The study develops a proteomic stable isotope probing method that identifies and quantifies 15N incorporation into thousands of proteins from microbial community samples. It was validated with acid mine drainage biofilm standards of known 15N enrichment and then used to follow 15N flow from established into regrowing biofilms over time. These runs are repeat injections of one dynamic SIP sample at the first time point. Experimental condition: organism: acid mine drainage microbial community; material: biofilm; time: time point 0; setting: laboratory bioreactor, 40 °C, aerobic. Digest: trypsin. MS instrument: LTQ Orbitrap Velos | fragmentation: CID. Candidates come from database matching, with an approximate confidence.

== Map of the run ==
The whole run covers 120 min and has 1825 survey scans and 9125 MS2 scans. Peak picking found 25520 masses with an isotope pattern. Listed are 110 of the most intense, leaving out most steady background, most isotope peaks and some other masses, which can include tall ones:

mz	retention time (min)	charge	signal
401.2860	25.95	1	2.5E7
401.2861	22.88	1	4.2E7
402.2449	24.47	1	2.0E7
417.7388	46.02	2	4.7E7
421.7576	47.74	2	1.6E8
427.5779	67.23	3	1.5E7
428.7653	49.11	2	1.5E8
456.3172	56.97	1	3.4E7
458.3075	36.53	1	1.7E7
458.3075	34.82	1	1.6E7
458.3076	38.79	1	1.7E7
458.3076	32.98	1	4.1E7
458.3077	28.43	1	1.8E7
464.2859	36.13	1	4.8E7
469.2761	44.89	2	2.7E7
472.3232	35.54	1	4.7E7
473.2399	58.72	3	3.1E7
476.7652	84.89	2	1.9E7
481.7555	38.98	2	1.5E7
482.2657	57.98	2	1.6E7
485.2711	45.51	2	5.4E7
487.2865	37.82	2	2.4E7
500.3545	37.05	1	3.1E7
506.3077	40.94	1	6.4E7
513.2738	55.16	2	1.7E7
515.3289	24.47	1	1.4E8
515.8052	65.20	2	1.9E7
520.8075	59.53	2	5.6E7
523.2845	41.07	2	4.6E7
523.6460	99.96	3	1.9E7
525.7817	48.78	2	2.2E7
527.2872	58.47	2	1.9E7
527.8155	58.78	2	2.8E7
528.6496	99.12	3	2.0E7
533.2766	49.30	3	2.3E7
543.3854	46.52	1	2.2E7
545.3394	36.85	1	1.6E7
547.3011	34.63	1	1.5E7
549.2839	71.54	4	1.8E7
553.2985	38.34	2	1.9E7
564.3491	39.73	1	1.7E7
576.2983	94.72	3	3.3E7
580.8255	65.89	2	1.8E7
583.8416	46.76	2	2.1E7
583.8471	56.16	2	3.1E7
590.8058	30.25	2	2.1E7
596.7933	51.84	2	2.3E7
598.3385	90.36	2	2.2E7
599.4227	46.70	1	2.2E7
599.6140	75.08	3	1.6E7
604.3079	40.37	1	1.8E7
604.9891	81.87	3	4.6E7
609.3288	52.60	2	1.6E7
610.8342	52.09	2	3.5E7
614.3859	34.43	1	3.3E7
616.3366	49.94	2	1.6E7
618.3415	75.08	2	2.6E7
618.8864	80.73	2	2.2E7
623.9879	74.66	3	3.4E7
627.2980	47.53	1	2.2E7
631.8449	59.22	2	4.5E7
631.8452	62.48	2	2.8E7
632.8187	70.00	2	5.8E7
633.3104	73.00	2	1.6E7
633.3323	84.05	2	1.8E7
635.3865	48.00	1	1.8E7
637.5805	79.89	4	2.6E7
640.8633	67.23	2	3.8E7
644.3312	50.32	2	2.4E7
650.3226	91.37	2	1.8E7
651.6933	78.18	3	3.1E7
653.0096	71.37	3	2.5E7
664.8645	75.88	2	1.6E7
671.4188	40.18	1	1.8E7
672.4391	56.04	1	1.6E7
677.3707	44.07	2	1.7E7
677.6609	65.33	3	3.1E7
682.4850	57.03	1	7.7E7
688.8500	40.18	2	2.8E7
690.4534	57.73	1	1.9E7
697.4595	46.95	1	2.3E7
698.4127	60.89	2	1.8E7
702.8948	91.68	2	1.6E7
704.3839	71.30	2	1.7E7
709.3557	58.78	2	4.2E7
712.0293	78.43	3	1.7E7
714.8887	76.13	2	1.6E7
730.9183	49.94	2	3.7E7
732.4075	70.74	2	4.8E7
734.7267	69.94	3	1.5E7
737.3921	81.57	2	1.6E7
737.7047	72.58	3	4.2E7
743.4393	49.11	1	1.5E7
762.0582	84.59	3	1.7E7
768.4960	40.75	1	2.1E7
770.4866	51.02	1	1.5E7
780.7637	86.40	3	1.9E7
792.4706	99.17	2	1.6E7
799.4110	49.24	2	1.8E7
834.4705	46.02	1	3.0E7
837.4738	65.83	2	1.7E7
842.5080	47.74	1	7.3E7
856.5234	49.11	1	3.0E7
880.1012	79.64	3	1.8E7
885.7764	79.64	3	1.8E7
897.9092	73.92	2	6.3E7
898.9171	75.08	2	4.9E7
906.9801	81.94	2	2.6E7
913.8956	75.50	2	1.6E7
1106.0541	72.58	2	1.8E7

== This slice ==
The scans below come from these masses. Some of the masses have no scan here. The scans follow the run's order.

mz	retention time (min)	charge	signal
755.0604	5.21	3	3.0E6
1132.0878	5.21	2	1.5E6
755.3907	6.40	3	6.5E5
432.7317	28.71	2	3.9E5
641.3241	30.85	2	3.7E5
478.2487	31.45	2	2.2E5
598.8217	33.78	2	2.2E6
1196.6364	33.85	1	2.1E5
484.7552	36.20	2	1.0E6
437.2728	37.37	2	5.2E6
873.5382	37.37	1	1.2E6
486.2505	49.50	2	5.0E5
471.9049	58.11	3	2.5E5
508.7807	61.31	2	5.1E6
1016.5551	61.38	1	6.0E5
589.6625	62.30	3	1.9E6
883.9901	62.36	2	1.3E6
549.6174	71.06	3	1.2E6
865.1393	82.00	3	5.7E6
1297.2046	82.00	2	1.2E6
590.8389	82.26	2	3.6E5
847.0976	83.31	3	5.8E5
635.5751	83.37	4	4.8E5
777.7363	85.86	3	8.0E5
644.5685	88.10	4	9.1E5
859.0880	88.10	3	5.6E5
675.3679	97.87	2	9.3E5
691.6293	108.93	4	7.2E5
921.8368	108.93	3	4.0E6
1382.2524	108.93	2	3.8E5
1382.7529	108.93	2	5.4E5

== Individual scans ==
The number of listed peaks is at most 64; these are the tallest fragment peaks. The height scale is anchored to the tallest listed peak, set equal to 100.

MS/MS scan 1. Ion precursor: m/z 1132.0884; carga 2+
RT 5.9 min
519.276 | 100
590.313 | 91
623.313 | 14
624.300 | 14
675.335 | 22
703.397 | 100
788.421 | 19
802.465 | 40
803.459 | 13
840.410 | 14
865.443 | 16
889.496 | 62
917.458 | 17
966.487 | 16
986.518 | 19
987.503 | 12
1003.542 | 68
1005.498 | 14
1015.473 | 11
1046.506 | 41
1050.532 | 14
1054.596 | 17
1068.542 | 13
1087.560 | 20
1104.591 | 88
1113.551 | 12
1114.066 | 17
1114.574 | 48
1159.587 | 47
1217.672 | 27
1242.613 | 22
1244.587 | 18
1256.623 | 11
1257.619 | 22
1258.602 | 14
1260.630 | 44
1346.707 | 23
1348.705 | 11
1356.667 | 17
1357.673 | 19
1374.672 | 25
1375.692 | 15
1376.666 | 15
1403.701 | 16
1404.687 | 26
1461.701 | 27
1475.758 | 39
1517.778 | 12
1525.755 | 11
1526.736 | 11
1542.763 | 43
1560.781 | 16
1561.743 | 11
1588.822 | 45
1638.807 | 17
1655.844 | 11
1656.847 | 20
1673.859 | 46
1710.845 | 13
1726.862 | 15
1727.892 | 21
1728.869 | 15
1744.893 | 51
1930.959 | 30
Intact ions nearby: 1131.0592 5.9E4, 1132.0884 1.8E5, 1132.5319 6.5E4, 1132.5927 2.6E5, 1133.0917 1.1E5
Peak annotations: 519.276 y_5; 590.313 y_6; 675.335 b_6; 703.397 y_7; 788.421 b_7; 802.465 y_8; 889.496 y_9; 917.458 b_8; 986.518 y_10-NH3; 1003.542 y_10; 1046.506 b_9; 1087.560 y_11-NH3; 1104.591 y_11; 1159.587 b_10; 1217.672 y_12; 1242.613 b_11-H2O; 1260.630 b_11; 1346.707 y_13; 1356.667 b_12-H2O; 1357.673 b_12-H2O M+1; 1374.672 b_12; 1461.701 b_13; 1475.758 y_14; 1542.763 b_14-H2O; 1560.781 b_14; 1655.844 b_15-H2O; 1656.847 b_15-NH3; 1673.859 b_15; 1744.893 b_16; 1930.959 b_18
Leading candidate: EALDFVIEEITNSVLAGESVK
Probability: 95%

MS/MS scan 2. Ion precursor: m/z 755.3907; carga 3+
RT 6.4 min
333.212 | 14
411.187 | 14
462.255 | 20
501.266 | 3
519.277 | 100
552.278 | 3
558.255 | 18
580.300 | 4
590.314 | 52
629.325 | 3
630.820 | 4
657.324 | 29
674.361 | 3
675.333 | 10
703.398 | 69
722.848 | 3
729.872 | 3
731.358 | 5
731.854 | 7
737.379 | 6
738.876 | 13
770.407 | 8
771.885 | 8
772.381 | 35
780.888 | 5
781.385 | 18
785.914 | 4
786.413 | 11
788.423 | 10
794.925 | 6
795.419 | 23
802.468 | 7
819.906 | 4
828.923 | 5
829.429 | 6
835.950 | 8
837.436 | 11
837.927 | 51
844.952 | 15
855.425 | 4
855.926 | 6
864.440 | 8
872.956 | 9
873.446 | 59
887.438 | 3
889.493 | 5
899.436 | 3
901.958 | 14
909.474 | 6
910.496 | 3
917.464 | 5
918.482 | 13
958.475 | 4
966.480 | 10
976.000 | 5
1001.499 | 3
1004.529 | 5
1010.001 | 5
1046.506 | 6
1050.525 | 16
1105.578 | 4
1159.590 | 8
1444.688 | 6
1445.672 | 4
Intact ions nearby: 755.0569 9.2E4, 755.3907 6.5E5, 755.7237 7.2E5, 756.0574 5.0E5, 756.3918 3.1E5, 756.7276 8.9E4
Against scan 1, this peptide measures about 0.99 Da heavier. The peaks in common include that scan's b_8, b_9, b_10, y_5, y_6, y_7, y_8 and y_9. Shifted by that mass: that scan's y_10 to 1004.529, y_11 to 1105.578.
Peak annotations: 333.212 y_3; 411.187 b_4-H2O; 462.255 y_4; 501.266 y_5-H2O; 519.277 y_5; 558.255 b_5-H2O; 590.314 y_6; 657.324 b_6-H2O; 674.361 y_13(2+); 675.333 b_6; 703.398 y_7; 729.872 y_14-H2O(2+); 738.876 y_14(2+); 770.407 b_7-H2O; 786.413 y_15-H2O(2+); 788.423 b_7; 795.419 y_15(2+); 802.468 y_8; 835.950 y_16-H2O(2+); 844.952 y_16(2+); 889.493 y_9; 909.474 y_17-H2O(2+); 917.464 b_8; 918.482 y_17(2+); 976.000 y_18(2+); 1004.529 y_10; 1046.506 b_9; 1105.578 y_11; 1159.590 b_10; 1444.688 b_13-H2O; 1445.672 b_13-NH3
Leading candidate: EALDFVIEEITN(deam)SVLAGESVK
Probability: 99%

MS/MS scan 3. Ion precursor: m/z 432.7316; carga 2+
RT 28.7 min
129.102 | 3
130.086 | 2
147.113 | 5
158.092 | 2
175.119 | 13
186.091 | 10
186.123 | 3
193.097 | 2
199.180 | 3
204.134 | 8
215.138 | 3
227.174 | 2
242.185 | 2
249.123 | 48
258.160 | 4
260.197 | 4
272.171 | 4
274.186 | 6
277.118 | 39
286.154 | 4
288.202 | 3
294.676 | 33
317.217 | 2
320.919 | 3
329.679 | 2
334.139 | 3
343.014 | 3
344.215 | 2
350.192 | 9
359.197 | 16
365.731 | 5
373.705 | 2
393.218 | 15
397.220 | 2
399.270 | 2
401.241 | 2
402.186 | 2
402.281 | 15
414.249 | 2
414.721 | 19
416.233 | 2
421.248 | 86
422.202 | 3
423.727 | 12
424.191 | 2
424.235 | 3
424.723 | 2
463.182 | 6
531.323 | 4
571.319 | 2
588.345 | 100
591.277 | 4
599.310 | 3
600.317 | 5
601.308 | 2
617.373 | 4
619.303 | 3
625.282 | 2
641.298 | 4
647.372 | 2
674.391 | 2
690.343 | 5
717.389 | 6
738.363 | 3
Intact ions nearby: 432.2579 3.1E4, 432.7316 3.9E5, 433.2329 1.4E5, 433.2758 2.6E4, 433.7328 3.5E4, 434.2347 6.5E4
Peak annotations: 158.092 y_1-NH3; 175.119 y_1; 249.123 a_2; 274.186 y_2; 277.118 b_2; 294.676 y_5(2+); 334.139 b_3; 350.192 y_6-H2O(2+); 359.197 y_6(2+); 402.281 y_3; 423.727 prec-H2O(2+); 463.182 b_4; 531.323 y_4; 571.319 y_5-NH3; 588.345 y_5; 591.277 b_5; 690.343 b_6; 717.389 y_6
Leading candidate: FEGEKVR
Probability: 99%

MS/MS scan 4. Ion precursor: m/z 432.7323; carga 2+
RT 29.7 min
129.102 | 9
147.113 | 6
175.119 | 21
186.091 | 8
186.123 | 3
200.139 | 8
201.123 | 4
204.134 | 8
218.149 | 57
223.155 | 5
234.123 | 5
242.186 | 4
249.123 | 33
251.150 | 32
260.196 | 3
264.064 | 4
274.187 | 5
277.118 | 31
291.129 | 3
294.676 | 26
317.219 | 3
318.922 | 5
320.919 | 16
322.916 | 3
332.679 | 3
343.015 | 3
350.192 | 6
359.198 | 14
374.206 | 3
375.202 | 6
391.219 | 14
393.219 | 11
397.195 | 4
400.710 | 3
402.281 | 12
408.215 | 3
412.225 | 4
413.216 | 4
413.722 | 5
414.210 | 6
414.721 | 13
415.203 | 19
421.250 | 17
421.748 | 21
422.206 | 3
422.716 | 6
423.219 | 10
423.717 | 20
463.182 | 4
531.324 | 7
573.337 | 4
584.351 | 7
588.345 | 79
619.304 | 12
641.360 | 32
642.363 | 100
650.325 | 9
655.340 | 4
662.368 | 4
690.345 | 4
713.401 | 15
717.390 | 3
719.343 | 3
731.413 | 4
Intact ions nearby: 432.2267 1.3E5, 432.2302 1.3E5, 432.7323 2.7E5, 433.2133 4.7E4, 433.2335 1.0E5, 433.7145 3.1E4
Same precursor as scan 3. Recurring here: that scan's y_1, y_2, y_3, y_4, y_5, y_5(2+), y_6 and y_6(2+).
Peak annotations: 175.119 y_1; 249.123 a_2; 274.187 y_2; 277.118 b_2; 294.676 y_5(2+); 350.192 y_6-H2O(2+); 359.198 y_6(2+); 402.281 y_3; 463.182 b_4; 531.324 y_4; 588.345 y_5; 690.345 b_6; 717.390 y_6
Leading candidate: FEGEKVR
Probability: 99%

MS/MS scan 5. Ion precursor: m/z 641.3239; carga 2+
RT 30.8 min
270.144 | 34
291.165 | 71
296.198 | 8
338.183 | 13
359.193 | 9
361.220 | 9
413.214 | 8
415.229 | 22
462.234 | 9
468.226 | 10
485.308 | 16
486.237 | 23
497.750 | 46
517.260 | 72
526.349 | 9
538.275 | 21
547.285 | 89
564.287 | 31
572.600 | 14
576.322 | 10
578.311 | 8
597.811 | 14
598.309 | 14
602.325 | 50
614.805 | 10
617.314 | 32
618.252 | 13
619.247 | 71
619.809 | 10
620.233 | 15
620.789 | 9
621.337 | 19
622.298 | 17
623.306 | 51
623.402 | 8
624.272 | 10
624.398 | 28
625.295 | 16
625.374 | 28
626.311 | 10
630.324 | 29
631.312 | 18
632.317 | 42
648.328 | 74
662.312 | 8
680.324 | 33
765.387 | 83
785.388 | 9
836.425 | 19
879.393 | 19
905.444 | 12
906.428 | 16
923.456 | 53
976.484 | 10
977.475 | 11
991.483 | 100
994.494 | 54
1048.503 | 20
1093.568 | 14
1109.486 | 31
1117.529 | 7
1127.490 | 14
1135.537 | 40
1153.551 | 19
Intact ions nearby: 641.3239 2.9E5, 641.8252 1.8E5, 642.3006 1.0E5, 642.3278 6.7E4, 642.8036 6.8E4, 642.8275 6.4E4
Peak annotations: 270.144 b_3-H2O; 291.165 y_3; 359.193 b_4; 462.234 y_8(2+); 497.750 y_9(2+); 517.260 y_5; 538.275 y_10-H2O(2+); 547.285 y_10(2+); 597.811 y_11(2+); 598.309 y_11(2+) M+1; 602.325 b_6; 632.317 prec-H2O(2+); 662.312 y_6-H2O; 680.324 y_6; 765.387 b_7; 836.425 y_7; 905.444 y_8-H2O; 906.428 y_8-NH3; 923.456 y_8; 976.484 y_9-H2O; 977.475 y_9-NH3; 991.483 b_9; 994.494 y_9; 1048.503 b_10; 1093.568 y_10; 1117.529 b_11-H2O; 1135.537 b_11
Leading candidate: STVASRYPEGSK
Probability: 99%

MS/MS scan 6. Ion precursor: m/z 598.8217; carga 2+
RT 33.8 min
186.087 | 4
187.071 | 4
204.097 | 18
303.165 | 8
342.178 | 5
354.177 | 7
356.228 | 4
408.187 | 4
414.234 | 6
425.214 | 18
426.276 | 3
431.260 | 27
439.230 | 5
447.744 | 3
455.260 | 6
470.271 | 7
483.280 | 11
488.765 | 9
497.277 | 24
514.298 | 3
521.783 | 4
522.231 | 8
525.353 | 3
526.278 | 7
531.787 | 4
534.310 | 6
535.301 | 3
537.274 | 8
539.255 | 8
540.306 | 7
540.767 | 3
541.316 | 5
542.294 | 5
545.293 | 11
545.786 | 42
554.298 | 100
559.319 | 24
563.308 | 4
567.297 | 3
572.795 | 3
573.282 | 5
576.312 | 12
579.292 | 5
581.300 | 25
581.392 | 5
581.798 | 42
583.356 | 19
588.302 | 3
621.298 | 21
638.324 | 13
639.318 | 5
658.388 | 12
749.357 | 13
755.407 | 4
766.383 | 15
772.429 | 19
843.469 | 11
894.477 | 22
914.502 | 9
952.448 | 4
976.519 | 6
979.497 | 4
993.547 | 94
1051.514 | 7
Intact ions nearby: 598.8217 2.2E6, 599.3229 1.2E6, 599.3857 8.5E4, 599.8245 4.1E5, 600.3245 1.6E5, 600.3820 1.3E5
Peak annotations: 186.087 y_2-H2O; 187.071 y_2-NH3; 204.097 y_2; 303.165 y_3; 342.178 internal-NVQ; 354.177 b_4; 356.228 internal-VQK; 408.187 b_5-NH3; 414.234 y_4-NH3; 425.214 b_5; 431.260 y_4; 439.230 b_9-NH3(2+); 447.744 b_9(2+); 470.271 internal-NVQK; 488.765 b_10-NH3(2+); 497.277 b_10(2+); 521.783 y_10(2+); 522.231 b_6-NH3; 539.255 b_6; 542.294 y_5-NH3; 545.293 b_11-H2O(2+); 545.786 b_11-NH3(2+); 554.298 b_11(2+); 559.319 y_5; 581.300 internal-PQAANV; 621.298 b_7-NH3; 638.324 b_7; 658.388 y_6; 749.357 b_8-NH3; 755.407 y_7-NH3; 766.383 b_8; 772.429 y_7; 843.469 y_8; 894.477 b_9; 914.502 y_9; 976.519 b_10-NH3; 993.547 b_10
Leading candidate: GPQAANVQKVNA
Probability: 99%

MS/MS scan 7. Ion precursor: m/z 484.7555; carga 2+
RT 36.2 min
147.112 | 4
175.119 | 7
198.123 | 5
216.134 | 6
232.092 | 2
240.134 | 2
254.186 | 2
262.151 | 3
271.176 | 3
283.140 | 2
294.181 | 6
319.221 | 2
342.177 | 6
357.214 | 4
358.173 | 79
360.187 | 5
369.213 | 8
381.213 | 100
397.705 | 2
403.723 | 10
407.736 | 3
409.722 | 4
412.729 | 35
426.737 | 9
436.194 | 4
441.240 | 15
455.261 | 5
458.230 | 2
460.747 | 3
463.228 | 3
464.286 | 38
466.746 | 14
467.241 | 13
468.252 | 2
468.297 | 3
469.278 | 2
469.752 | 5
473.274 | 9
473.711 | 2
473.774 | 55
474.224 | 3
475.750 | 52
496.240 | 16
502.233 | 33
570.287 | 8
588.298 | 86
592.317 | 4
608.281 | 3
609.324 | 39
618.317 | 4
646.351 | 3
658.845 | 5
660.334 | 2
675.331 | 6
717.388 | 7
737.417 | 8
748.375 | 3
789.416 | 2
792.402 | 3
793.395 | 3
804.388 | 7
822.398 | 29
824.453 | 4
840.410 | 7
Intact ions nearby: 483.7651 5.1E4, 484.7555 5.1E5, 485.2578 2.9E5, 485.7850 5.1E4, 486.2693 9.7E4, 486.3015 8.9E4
Peak annotations: 147.112 y_1; 198.123 internal-SK-H2O; 216.134 internal-SK; 232.092 b_3; 294.181 y_2; 342.177 b_4-H2O; 357.214 internal-KIN(deam); 360.187 b_4; 369.213 y_6(2+); 381.213 y_3; 403.723 y_7-H2O(2+); 412.729 y_7(2+); 441.240 y_8(2+); 455.261 b_5-H2O; 473.274 b_5; 475.750 prec-H2O(2+); 496.240 y_4; 570.287 b_6-H2O; 588.298 b_6; 609.324 y_5; 675.331 b_7; 737.417 y_6; 804.388 b_8-H2O; 822.398 b_8; 824.453 y_7
Leading candidate: SGSKIN(deam)SFK
Probability: 99%

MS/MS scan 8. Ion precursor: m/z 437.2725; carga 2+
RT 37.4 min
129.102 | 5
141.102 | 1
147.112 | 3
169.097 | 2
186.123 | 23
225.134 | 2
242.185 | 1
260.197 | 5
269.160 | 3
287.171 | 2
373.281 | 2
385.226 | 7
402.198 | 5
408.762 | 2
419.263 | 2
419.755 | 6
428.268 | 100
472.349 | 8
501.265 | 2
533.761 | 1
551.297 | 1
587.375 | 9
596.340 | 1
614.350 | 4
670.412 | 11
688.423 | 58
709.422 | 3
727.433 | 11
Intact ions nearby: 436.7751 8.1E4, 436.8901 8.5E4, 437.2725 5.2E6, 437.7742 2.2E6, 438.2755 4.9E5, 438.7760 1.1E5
Peak annotations: 129.102 y_1-H2O; 147.112 y_1; 169.097 b_2-NH3; 186.123 b_2; 242.185 y_2-H2O; 260.197 y_2; 269.160 b_3-H2O; 287.171 b_3; 373.281 y_3; 402.198 b_4; 408.762 y_7(2+); 428.268 prec-H2O(2+); 472.349 y_4; 501.265 b_5; 587.375 y_5; 596.340 b_6-H2O; 614.350 b_6; 670.412 y_6-H2O; 688.423 y_6; 709.422 b_7-H2O; 727.433 b_7
Leading candidate: GKTN(deam)VILK
Probability: 99%

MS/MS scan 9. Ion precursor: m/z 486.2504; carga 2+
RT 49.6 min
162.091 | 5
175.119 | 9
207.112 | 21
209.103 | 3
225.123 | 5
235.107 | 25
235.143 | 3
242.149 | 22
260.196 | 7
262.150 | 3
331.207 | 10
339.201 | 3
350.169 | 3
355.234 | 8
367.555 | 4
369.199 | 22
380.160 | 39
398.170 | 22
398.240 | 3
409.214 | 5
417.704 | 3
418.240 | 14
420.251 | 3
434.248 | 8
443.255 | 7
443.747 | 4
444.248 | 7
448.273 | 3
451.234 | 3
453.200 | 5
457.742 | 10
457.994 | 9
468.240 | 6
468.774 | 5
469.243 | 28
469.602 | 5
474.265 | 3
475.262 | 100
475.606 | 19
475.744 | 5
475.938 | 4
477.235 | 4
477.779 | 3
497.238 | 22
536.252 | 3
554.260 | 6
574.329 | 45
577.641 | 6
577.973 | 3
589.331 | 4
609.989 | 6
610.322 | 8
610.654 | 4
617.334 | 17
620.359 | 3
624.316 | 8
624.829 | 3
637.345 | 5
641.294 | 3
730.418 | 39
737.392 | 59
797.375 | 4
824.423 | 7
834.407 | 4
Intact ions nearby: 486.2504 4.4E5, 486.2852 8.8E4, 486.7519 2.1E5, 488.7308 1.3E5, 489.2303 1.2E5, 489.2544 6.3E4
Peak annotations: 175.119 y_1; 207.112 a_2; 235.107 b_2; 331.207 y_3; 350.169 internal-SYV; 369.199 y_7(2+); 380.160 b_3-H2O; 398.170 b_3; 418.240 y_4; 469.243 a_4; 475.262 y_5; 497.238 b_4; 536.252 b_5-H2O; 554.260 b_5; 574.329 y_6; 641.294 b_6; 737.392 y_7; 797.375 b_8; 824.423 y_8
Leading candidate: FSYVGSGVR
Probability: 99%

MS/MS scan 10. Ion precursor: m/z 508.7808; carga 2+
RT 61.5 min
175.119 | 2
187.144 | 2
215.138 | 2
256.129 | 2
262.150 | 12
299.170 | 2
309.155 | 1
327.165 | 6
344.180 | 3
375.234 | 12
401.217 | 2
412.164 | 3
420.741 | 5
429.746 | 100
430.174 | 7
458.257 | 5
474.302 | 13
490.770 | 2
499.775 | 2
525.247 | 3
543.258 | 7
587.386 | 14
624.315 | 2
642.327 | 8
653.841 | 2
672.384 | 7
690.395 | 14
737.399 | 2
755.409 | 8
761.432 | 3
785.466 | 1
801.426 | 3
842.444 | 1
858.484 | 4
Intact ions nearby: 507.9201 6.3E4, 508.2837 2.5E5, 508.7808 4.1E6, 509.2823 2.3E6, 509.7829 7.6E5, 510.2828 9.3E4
Peak annotations: 175.119 y_1; 256.129 b_3; 262.150 y_2; 299.170 a_4; 309.155 b_4-H2O; 327.165 b_4; 375.234 y_3; 412.164 b_5-H2O; 420.741 y_8-H2O(2+); 429.746 y_8(2+); 430.174 b_5; 458.257 y_9(2+); 474.302 y_4; 499.775 prec-H2O(2+); 525.247 b_6-H2O; 543.258 b_6; 587.386 y_5; 624.315 b_7-H2O; 642.327 b_7; 672.384 y_6-H2O; 690.395 y_6; 737.399 b_8-H2O; 755.409 b_8; 761.432 y_7; 842.444 b_9; 858.484 y_8
Leading candidate: TGPACLVLSR
Probability: 99%

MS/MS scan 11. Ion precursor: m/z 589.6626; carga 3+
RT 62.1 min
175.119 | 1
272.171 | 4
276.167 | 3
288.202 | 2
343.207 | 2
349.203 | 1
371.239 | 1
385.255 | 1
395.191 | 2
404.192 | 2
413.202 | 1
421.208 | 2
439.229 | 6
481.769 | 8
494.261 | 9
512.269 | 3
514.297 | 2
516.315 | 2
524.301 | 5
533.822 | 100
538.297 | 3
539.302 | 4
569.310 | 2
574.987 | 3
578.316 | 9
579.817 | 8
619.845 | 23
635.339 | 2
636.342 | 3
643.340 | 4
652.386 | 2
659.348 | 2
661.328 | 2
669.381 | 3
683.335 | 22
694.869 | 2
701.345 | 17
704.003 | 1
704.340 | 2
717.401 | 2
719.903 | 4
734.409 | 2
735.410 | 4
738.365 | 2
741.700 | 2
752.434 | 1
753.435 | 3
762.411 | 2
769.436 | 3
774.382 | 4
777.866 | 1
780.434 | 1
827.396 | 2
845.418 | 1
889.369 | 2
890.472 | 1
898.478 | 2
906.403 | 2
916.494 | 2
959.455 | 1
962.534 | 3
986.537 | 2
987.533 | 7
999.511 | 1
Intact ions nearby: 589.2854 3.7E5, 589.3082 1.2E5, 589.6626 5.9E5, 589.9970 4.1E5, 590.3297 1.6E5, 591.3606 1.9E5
Peak annotations: 175.119 y_1; 276.167 y_2; 371.239 y_3-H2O; 413.202 b_4-NH3; 512.269 b_5-NH3; 533.822 y_9(2+); 619.845 y_11(2+); 669.381 y_12(2+); 683.335 b_7-H2O; 701.345 b_7; 719.903 y_13(2+); 769.436 y_14(2+)
Leading candidate: QTVTVGDPRVPEVLTR
Probability: 90%

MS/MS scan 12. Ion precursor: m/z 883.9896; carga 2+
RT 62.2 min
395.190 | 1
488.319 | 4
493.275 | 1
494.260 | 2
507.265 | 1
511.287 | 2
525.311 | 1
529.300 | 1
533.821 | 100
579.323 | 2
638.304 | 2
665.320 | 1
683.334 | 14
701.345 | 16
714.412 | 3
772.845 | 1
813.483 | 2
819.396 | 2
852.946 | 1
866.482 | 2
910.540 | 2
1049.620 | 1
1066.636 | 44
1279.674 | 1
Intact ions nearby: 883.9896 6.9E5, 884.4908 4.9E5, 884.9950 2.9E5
Peak annotations: 488.319 y_4; 511.287 b_5-H2O; 525.311 y_9-NH3(2+); 529.300 b_5; 533.821 y_9(2+); 579.323 internal-PRVPE; 683.334 b_7-H2O; 701.345 b_7; 714.412 y_6; 813.483 y_7; 1066.636 y_9; 1279.674 b_12
Leading candidate: QTVTVGDPRVPEVLTR
Probability: 90%

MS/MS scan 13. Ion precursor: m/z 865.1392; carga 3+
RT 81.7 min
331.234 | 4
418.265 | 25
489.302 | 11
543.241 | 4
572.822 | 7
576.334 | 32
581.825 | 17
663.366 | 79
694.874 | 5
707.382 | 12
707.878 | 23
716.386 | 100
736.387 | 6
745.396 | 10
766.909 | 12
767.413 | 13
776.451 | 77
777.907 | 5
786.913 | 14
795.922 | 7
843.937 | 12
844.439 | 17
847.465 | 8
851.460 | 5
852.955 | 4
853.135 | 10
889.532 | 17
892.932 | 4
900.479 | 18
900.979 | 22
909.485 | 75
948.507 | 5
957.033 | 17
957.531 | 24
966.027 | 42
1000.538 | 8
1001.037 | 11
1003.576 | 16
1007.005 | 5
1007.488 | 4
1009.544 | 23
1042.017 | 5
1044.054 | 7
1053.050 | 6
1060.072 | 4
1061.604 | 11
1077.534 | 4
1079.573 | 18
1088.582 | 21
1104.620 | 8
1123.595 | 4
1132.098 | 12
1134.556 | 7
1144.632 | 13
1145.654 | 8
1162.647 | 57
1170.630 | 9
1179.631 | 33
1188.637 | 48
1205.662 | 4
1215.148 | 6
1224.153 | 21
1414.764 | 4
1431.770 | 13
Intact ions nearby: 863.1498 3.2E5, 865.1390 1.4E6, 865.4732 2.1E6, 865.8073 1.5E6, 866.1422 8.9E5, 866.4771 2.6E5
Peak annotations: 331.234 y_3; 418.265 y_4; 489.302 y_5; 543.241 internal-PETTN; 572.822 b_11-H2O(2+); 576.334 y_6; 581.825 b_11(2+); 663.366 y_7; 694.874 b_13(2+); 707.382 y_14-H2O(2+); 707.878 y_14-NH3(2+); 716.386 y_14(2+); 736.387 b_14-H2O(2+); 745.396 b_14(2+); 766.909 y_15(2+); 767.413 y_15(2+) M+1; 776.451 y_8; 786.913 b_15-H2O(2+); 795.922 b_15(2+); 843.937 b_16-H2O(2+); 844.439 b_16-H2O(2+) M+1; 851.460 b_8; 889.532 y_9; 900.479 b_17-H2O(2+); 900.979 b_17-NH3(2+); 909.485 b_17(2+); 948.507 b_9; 966.027 b_18(2+); 1000.538 b_19-H2O(2+); 1001.037 b_19-NH3(2+); 1003.576 y_10; 1009.544 b_19(2+); 1044.054 b_20-H2O(2+); 1053.050 b_20(2+); 1061.604 b_10; 1079.573 b_21-H2O(2+); 1088.582 b_21(2+); 1104.620 y_11; 1132.098 b_22(2+); 1144.632 b_11-H2O; 1162.647 b_11; 1179.631 b_23-H2O(2+); 1188.637 b_23(2+); 1205.662 y_12; 1215.148 b_24-H2O(2+); 1224.153 b_24(2+); 1431.770 y_14
Leading candidate: ADIITVHTPLTPETTNLISSASIAK
Probability: 99%

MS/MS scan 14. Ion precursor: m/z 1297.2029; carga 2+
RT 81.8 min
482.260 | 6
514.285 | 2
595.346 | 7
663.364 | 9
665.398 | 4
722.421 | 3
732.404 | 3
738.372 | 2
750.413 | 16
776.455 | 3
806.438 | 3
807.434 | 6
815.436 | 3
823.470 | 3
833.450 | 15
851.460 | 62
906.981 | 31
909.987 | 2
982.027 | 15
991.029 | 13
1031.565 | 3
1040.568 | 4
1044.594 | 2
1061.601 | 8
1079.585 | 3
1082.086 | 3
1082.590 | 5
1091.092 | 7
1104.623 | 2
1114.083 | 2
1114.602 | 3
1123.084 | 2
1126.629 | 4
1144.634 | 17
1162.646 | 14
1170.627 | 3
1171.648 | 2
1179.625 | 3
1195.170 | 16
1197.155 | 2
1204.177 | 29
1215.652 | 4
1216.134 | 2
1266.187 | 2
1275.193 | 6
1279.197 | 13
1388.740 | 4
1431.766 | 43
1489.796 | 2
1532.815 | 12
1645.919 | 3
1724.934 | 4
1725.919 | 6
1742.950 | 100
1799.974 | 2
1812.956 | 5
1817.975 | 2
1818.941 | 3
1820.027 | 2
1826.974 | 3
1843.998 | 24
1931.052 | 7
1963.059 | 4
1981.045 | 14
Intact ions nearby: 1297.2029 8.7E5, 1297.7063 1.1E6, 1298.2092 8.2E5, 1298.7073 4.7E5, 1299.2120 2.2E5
Same neutral mass as scan 13, in a different charge state and at about the same time. Recurring here: that scan's b_8, b_10, b_11, y_7, y_8, y_11 and y_14.
Peak annotations: 514.285 b_5; 595.346 b_6-H2O; 663.364 y_7; 722.421 a_7; 732.404 b_7-H2O; 750.413 b_7; 776.455 y_8; 823.470 a_8; 833.450 b_8-H2O; 851.460 b_8; 982.027 y_19-H2O(2+); 991.029 y_19(2+); 1031.565 y_20-H2O(2+); 1040.568 y_20(2+); 1061.601 b_10; 1079.585 b_21-H2O(2+); 1082.086 y_21-H2O(2+); 1082.590 y_21-NH3(2+); 1091.092 y_21(2+); 1104.623 y_11; 1123.084 b_22-H2O(2+); 1144.634 b_11-H2O; 1162.646 b_11; 1179.625 b_23-H2O(2+); 1195.170 y_23-H2O(2+); 1204.177 y_23(2+); 1215.652 b_24-NH3(2+); 1388.740 b_13; 1431.766 y_14; 1489.796 b_14; 1532.815 y_15; 1645.919 y_16; 1724.934 y_17-H2O; 1725.919 y_17-NH3; 1742.950 y_17; 1799.974 b_17-H2O; 1817.975 b_17; 1826.974 y_18-NH3; 1843.998 y_18; 1931.052 b_18; 1963.059 y_19-H2O; 1981.045 y_19
Leading candidate: ADIITVHTPLTPETTNLISSASIAK
Probability: 99%

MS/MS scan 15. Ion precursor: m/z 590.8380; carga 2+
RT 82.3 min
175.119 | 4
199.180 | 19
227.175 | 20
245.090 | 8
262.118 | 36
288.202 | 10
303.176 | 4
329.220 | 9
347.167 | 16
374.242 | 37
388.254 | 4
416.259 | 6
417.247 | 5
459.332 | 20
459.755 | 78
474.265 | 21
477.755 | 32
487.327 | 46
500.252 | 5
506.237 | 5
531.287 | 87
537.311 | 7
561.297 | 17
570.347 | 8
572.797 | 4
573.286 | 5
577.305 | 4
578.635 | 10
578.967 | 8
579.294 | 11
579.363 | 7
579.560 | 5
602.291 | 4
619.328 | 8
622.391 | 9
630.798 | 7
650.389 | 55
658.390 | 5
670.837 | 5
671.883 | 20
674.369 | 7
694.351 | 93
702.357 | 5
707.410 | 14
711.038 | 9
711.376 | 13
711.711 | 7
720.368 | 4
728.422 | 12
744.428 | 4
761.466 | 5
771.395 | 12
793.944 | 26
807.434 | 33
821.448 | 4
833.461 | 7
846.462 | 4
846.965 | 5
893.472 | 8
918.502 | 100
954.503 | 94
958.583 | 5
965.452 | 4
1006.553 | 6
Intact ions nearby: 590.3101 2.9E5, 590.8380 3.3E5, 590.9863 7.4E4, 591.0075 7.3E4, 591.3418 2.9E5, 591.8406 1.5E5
Peak annotations: 175.119 y_1; 199.180 a_2; 227.175 b_2; 288.202 y_2; 374.242 b_3; 417.247 y_3; 459.332 a_4; 474.265 y_4; 477.755 y_8(2+); 487.327 b_4; 531.287 y_5; 622.391 a_5; 650.389 b_5; 694.351 y_6; 707.410 b_6; 807.434 y_7; 893.472 b_8; 954.503 y_8; 1006.553 b_9
Leading candidate: ILFLYGGEIR
Probability: 99%

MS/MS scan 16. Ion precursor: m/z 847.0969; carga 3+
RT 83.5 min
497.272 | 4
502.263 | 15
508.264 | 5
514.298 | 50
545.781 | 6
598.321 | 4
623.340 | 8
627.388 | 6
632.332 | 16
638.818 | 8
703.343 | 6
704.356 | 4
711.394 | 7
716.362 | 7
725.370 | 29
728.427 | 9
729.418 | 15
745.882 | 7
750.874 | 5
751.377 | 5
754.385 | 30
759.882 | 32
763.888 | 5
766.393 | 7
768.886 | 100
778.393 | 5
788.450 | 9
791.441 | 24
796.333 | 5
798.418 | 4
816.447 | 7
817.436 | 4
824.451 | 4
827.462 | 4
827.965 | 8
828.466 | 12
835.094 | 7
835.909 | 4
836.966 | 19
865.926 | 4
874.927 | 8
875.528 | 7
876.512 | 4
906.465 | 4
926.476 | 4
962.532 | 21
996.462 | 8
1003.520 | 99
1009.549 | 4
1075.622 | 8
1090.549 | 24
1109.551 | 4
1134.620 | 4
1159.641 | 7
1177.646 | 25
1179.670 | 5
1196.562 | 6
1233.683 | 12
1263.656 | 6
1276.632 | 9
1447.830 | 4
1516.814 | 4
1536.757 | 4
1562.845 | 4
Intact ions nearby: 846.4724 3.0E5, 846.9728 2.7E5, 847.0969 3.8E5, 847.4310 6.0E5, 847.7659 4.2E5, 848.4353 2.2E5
Peak annotations: 502.263 y_9(2+); 545.781 y_10(2+); 632.332 b_11(2+); 638.818 y_11(2+); 703.343 y_12(2+); 716.362 b_12-H2O(2+); 725.370 b_12(2+); 750.874 y_13-H2O(2+); 751.377 y_13-H2O(2+) M+1; 759.882 y_13(2+); 766.393 y_20(3+); 768.886 b_13(2+); 791.441 y_7; 865.926 b_15-H2O(2+); 874.927 b_15(2+); 906.465 y_8; 1003.520 y_9; 1090.549 y_10; 1134.620 b_10; 1263.656 b_11; 1276.632 y_11; 1536.757 b_13
Leading candidate: ELHGEKVDIIEWSPDPSTFIAR
Probability: 90%

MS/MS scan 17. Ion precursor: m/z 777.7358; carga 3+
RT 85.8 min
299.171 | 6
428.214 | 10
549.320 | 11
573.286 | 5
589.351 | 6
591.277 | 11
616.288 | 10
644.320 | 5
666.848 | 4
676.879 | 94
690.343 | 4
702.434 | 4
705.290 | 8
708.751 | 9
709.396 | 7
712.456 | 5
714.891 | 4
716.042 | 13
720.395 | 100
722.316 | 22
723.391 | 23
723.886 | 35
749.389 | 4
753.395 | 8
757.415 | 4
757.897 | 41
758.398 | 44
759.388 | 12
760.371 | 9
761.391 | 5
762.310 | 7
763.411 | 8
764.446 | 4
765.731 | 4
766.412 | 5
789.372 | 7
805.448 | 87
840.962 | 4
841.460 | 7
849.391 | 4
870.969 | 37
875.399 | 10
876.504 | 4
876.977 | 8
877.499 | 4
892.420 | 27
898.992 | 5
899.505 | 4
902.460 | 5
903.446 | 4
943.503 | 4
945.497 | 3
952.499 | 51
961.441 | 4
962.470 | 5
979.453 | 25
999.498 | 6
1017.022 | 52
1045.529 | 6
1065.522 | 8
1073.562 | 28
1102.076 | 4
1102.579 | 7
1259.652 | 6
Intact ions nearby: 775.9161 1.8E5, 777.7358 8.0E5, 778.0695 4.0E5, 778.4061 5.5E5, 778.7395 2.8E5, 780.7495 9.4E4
Peak annotations: 299.171 b_3; 428.214 b_4; 549.320 y_9(2+); 591.277 b_5; 676.879 y_12(2+); 705.290 b_6-NH3; 716.042 y_19(3+); 720.395 y_13(2+); 722.316 b_6; 762.310 b_7-NH3; 805.448 y_15(2+); 870.969 y_16(2+); 875.399 b_8-NH3; 892.420 b_8; 943.503 y_17-H2O(2+); 952.499 y_17(2+); 961.441 b_9-H2O; 979.453 b_9; 1017.022 y_18(2+); 1073.562 y_19(2+)
Leading candidate: NALEYMGISPGTPLENLKIDR
Probability: 90%

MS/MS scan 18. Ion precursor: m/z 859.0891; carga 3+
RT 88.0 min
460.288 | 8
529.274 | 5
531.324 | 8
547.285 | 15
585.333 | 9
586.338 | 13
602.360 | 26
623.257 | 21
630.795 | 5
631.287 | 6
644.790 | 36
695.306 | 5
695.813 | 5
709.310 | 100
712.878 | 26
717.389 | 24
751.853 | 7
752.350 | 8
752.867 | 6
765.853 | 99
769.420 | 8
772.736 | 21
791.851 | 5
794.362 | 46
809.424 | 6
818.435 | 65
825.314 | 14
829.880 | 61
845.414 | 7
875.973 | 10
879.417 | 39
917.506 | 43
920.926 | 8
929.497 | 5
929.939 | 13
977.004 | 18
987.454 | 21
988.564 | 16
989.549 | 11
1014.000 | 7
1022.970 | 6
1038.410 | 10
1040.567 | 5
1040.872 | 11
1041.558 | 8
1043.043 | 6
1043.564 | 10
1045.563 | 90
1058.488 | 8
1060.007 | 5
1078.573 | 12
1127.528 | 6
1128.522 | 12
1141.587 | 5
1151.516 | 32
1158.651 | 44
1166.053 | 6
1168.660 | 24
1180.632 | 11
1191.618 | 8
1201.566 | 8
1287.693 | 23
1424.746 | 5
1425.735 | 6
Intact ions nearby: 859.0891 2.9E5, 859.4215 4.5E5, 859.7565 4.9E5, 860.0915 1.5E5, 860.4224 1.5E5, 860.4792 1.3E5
Peak annotations: 460.288 y_4; 531.324 y_5; 585.333 y_6-NH3; 602.360 y_6; 623.257 b_5; 644.790 b_11(2+); 709.310 b_12(2+); 712.878 y_14(2+); 717.389 y_7; 765.853 b_13(2+); 769.420 y_15(2+); 794.362 b_14(2+); 818.435 y_8; 825.314 b_7; 829.880 b_15(2+); 875.973 y_17(2+); 879.417 b_16(2+); 917.506 y_9; 920.926 b_17-H2O(2+); 929.939 b_17(2+); 977.004 y_19(2+); 987.454 b_18(2+); 1022.970 b_19(2+); 1045.563 y_11; 1058.488 b_20(2+); 1127.528 y_22-H2O(2+); 1151.516 b_10; 1158.651 y_12; 1287.693 y_13; 1424.746 y_14
Leading candidate: FRCTDSDNVLHELGAVTDAATLAR
Probability: 99%

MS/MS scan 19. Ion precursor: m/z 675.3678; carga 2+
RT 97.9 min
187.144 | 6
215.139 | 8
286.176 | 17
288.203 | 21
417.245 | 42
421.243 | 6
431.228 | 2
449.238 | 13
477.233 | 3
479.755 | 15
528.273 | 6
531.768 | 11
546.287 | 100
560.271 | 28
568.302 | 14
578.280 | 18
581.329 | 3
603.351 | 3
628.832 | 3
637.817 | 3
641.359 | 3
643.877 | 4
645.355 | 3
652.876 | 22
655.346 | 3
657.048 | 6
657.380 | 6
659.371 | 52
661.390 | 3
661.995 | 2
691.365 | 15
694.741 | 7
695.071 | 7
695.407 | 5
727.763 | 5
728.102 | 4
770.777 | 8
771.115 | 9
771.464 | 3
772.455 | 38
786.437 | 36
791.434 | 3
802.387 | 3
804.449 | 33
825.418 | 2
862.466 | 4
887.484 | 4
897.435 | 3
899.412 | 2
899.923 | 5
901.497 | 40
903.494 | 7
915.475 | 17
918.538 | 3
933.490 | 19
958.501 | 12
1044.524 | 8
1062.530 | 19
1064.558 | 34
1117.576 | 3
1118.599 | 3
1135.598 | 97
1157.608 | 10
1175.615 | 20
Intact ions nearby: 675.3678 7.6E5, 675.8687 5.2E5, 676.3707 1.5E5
Peak annotations: 187.144 a_2; 215.139 b_2; 286.176 b_3; 288.203 y_2; 417.245 y_3; 421.243 a_4; 431.228 b_4-H2O; 449.238 b_4; 477.233 internal-IAYE; 528.273 y_4-H2O; 546.287 y_4; 560.271 b_5-H2O; 568.302 y_9(2+); 578.280 b_5; 641.359 y_5-H2O; 659.371 y_5; 691.365 b_6; 772.455 y_6; 786.437 b_7-H2O; 804.449 b_7; 901.497 y_7; 915.475 b_8-H2O; 933.490 b_8; 1044.524 b_9-H2O; 1062.530 b_9; 1064.558 y_8; 1117.576 y_9-H2O; 1135.598 y_9; 1157.608 b_10-H2O; 1175.615 b_10
Leading candidate: TIAYEILEELR
Probability: 99%

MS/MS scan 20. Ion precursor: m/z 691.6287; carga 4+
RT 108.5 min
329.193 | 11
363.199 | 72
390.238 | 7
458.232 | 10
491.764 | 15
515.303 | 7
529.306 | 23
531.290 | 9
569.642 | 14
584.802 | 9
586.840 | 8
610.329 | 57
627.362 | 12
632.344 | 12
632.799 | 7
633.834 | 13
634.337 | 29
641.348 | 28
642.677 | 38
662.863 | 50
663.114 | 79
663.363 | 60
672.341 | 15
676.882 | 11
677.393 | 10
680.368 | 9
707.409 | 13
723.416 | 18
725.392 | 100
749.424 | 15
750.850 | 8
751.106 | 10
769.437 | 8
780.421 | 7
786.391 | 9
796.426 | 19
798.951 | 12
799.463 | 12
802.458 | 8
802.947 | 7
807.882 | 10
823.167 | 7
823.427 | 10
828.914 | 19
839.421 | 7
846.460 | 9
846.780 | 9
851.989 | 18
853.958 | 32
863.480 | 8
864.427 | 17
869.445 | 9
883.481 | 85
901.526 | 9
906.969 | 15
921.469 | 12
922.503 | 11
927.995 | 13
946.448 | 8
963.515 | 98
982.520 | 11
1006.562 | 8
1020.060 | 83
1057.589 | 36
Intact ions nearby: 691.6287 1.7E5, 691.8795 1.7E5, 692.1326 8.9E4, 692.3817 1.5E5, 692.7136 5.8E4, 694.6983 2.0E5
Peak annotations: 329.193 y_3; 363.199 y_7(2+); 390.238 b_3; 458.232 y_4; 529.306 b_9(2+); 610.329 y_6-H2O; 627.362 b_11(2+); 633.834 y_12(2+); 725.392 y_7; 749.424 b_13(2+); 796.426 y_15-H2O(2+); 798.951 b_14(2+); 853.958 y_16(2+); 863.480 b_15(2+); 883.481 b_24(3+); 927.995 b_16(2+); 963.515 b_17(2+); 1020.060 b_18(2+); 1057.589 b_9
Leading candidate: LLYPVKDDIPVMLVEEALPVAEGRP
Probability: 99%

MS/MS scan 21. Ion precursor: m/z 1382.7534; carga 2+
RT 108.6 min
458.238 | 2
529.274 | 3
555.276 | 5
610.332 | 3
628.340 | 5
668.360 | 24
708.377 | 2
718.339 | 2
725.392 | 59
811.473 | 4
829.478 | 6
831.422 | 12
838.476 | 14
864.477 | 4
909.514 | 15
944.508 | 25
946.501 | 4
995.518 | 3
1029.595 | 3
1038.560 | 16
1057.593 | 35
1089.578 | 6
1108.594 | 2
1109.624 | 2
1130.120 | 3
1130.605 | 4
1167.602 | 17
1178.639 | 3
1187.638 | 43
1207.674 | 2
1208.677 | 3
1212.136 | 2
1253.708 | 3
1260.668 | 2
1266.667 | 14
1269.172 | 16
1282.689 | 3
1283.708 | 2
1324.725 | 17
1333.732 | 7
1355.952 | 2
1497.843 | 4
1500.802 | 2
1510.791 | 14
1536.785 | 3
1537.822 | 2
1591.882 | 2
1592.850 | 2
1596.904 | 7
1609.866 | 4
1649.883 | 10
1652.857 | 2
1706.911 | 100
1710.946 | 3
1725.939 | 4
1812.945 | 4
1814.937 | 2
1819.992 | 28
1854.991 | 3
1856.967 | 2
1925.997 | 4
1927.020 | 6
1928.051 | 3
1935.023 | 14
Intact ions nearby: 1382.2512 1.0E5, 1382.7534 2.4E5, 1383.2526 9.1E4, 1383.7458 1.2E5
Peak annotations: 458.238 y_4; 529.274 y_5; 555.276 internal-PVKDD; 610.332 y_6-H2O; 628.340 y_6; 668.360 internal-PVKDDI; 725.392 y_7; 811.473 b_7-H2O; 829.478 b_7; 838.476 y_8; 909.514 y_9; 944.508 b_8; 1029.595 a_9; 1038.560 y_10; 1057.593 b_9; 1089.578 y_20(2+); 1130.605 y_21-NH3(2+); 1167.602 y_11; 1178.639 y_22-H2O(2+); 1187.638 y_22(2+); 1253.708 b_11; 1266.667 y_12; 1269.172 y_23(2+); 1324.725 b_24(2+); 1497.843 b_13; 1510.791 y_14; 1596.904 b_14; 1609.866 y_15; 1706.911 y_16; 1725.939 b_15; 1819.992 y_17; 1854.991 b_16; 1935.023 y_18
Leading candidate: LLYPVKDDIPVMLVEEALPVAEGRP via the M+1 peak
Probability: 99%

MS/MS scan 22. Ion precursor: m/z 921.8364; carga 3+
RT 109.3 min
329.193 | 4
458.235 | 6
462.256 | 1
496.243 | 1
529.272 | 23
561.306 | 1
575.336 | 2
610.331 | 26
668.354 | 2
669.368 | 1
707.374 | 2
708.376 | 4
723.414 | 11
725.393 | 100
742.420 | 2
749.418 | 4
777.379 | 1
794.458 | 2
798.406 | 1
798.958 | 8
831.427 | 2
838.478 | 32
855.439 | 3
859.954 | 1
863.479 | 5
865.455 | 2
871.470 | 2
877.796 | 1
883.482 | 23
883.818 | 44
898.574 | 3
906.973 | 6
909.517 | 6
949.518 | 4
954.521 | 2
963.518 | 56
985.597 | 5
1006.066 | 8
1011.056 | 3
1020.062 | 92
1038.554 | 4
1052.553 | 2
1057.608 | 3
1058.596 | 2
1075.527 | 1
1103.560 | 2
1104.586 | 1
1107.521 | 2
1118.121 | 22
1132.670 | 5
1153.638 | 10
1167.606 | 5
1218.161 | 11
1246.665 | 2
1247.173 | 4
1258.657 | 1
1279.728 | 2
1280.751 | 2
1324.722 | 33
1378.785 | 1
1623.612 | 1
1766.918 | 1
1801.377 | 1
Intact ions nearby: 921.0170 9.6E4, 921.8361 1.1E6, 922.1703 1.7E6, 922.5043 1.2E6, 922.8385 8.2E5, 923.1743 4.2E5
Same neutral mass as scan 20, in a different charge state. The peaks in common include that scan's b_13(2+), b_14(2+), b_15(2+), b_17(2+), b_18(2+), y_3, y_4 and y_7.
Peak annotations: 329.193 y_3; 458.235 y_4; 529.272 y_5; 610.331 y_6-H2O; 669.368 internal-PVMLVE; 725.393 y_7; 749.418 b_13(2+); 798.958 b_14(2+); 838.478 y_8; 863.479 b_15(2+); 909.517 y_9; 954.521 b_17-H2O(2+); 963.518 b_17(2+); 1011.056 b_18-H2O(2+); 1020.062 b_18(2+); 1038.554 y_10; 1118.121 b_20(2+); 1153.638 b_21(2+); 1167.606 y_11; 1218.161 b_22(2+); 1246.665 b_23(2+); 1247.173 b_23(2+) M+1; 1324.722 b_24(2+)
Leading candidate: LLYPVKDDIPVMLVEEALPVAEGRP
Probability: 99%

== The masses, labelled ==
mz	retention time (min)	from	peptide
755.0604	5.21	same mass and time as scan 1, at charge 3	EALDFVIEEITNSVLAGESVK
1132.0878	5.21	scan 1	EALDFVIEEITNSVLAGESVK
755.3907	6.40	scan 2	EALDFVIEEITN(deam)SVLAGESVK
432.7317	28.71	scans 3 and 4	FEGEKVR
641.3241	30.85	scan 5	STVASRYPEGSK
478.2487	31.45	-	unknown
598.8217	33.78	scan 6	GPQAANVQKVNA
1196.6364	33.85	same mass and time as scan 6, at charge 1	GPQAANVQKVNA
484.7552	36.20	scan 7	SGSKIN(deam)SFK
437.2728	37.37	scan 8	GKTN(deam)VILK
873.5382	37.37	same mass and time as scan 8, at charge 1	GKTN(deam)VILK
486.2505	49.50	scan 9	FSYVGSGVR
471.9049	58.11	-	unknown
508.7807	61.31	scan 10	TGPACLVLSR
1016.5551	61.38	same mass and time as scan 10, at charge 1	TGPACLVLSR
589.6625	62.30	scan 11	QTVTVGDPRVPEVLTR
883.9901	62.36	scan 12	QTVTVGDPRVPEVLTR
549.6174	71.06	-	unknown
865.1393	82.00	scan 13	ADIITVHTPLTPETTNLISSASIAK
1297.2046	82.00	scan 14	ADIITVHTPLTPETTNLISSASIAK
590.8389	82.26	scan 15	ILFLYGGEIR
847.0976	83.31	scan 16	ELHGEKVDIIEWSPDPSTFIAR
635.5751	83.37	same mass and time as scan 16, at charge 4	ELHGEKVDIIEWSPDPSTFIAR
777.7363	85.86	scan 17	NALEYMGISPGTPLENLKIDR
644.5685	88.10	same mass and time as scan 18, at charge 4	FRCTDSDNVLHELGAVTDAATLAR
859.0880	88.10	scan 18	FRCTDSDNVLHELGAVTDAATLAR
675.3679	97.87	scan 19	TIAYEILEELR
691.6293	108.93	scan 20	LLYPVKDDIPVMLVEEALPVAEGRP
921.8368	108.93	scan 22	LLYPVKDDIPVMLVEEALPVAEGRP
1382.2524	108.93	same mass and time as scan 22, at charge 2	LLYPVKDDIPVMLVEEALPVAEGRP
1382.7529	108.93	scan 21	LLYPVKDDIPVMLVEEALPVAEGRP via the M+1 peak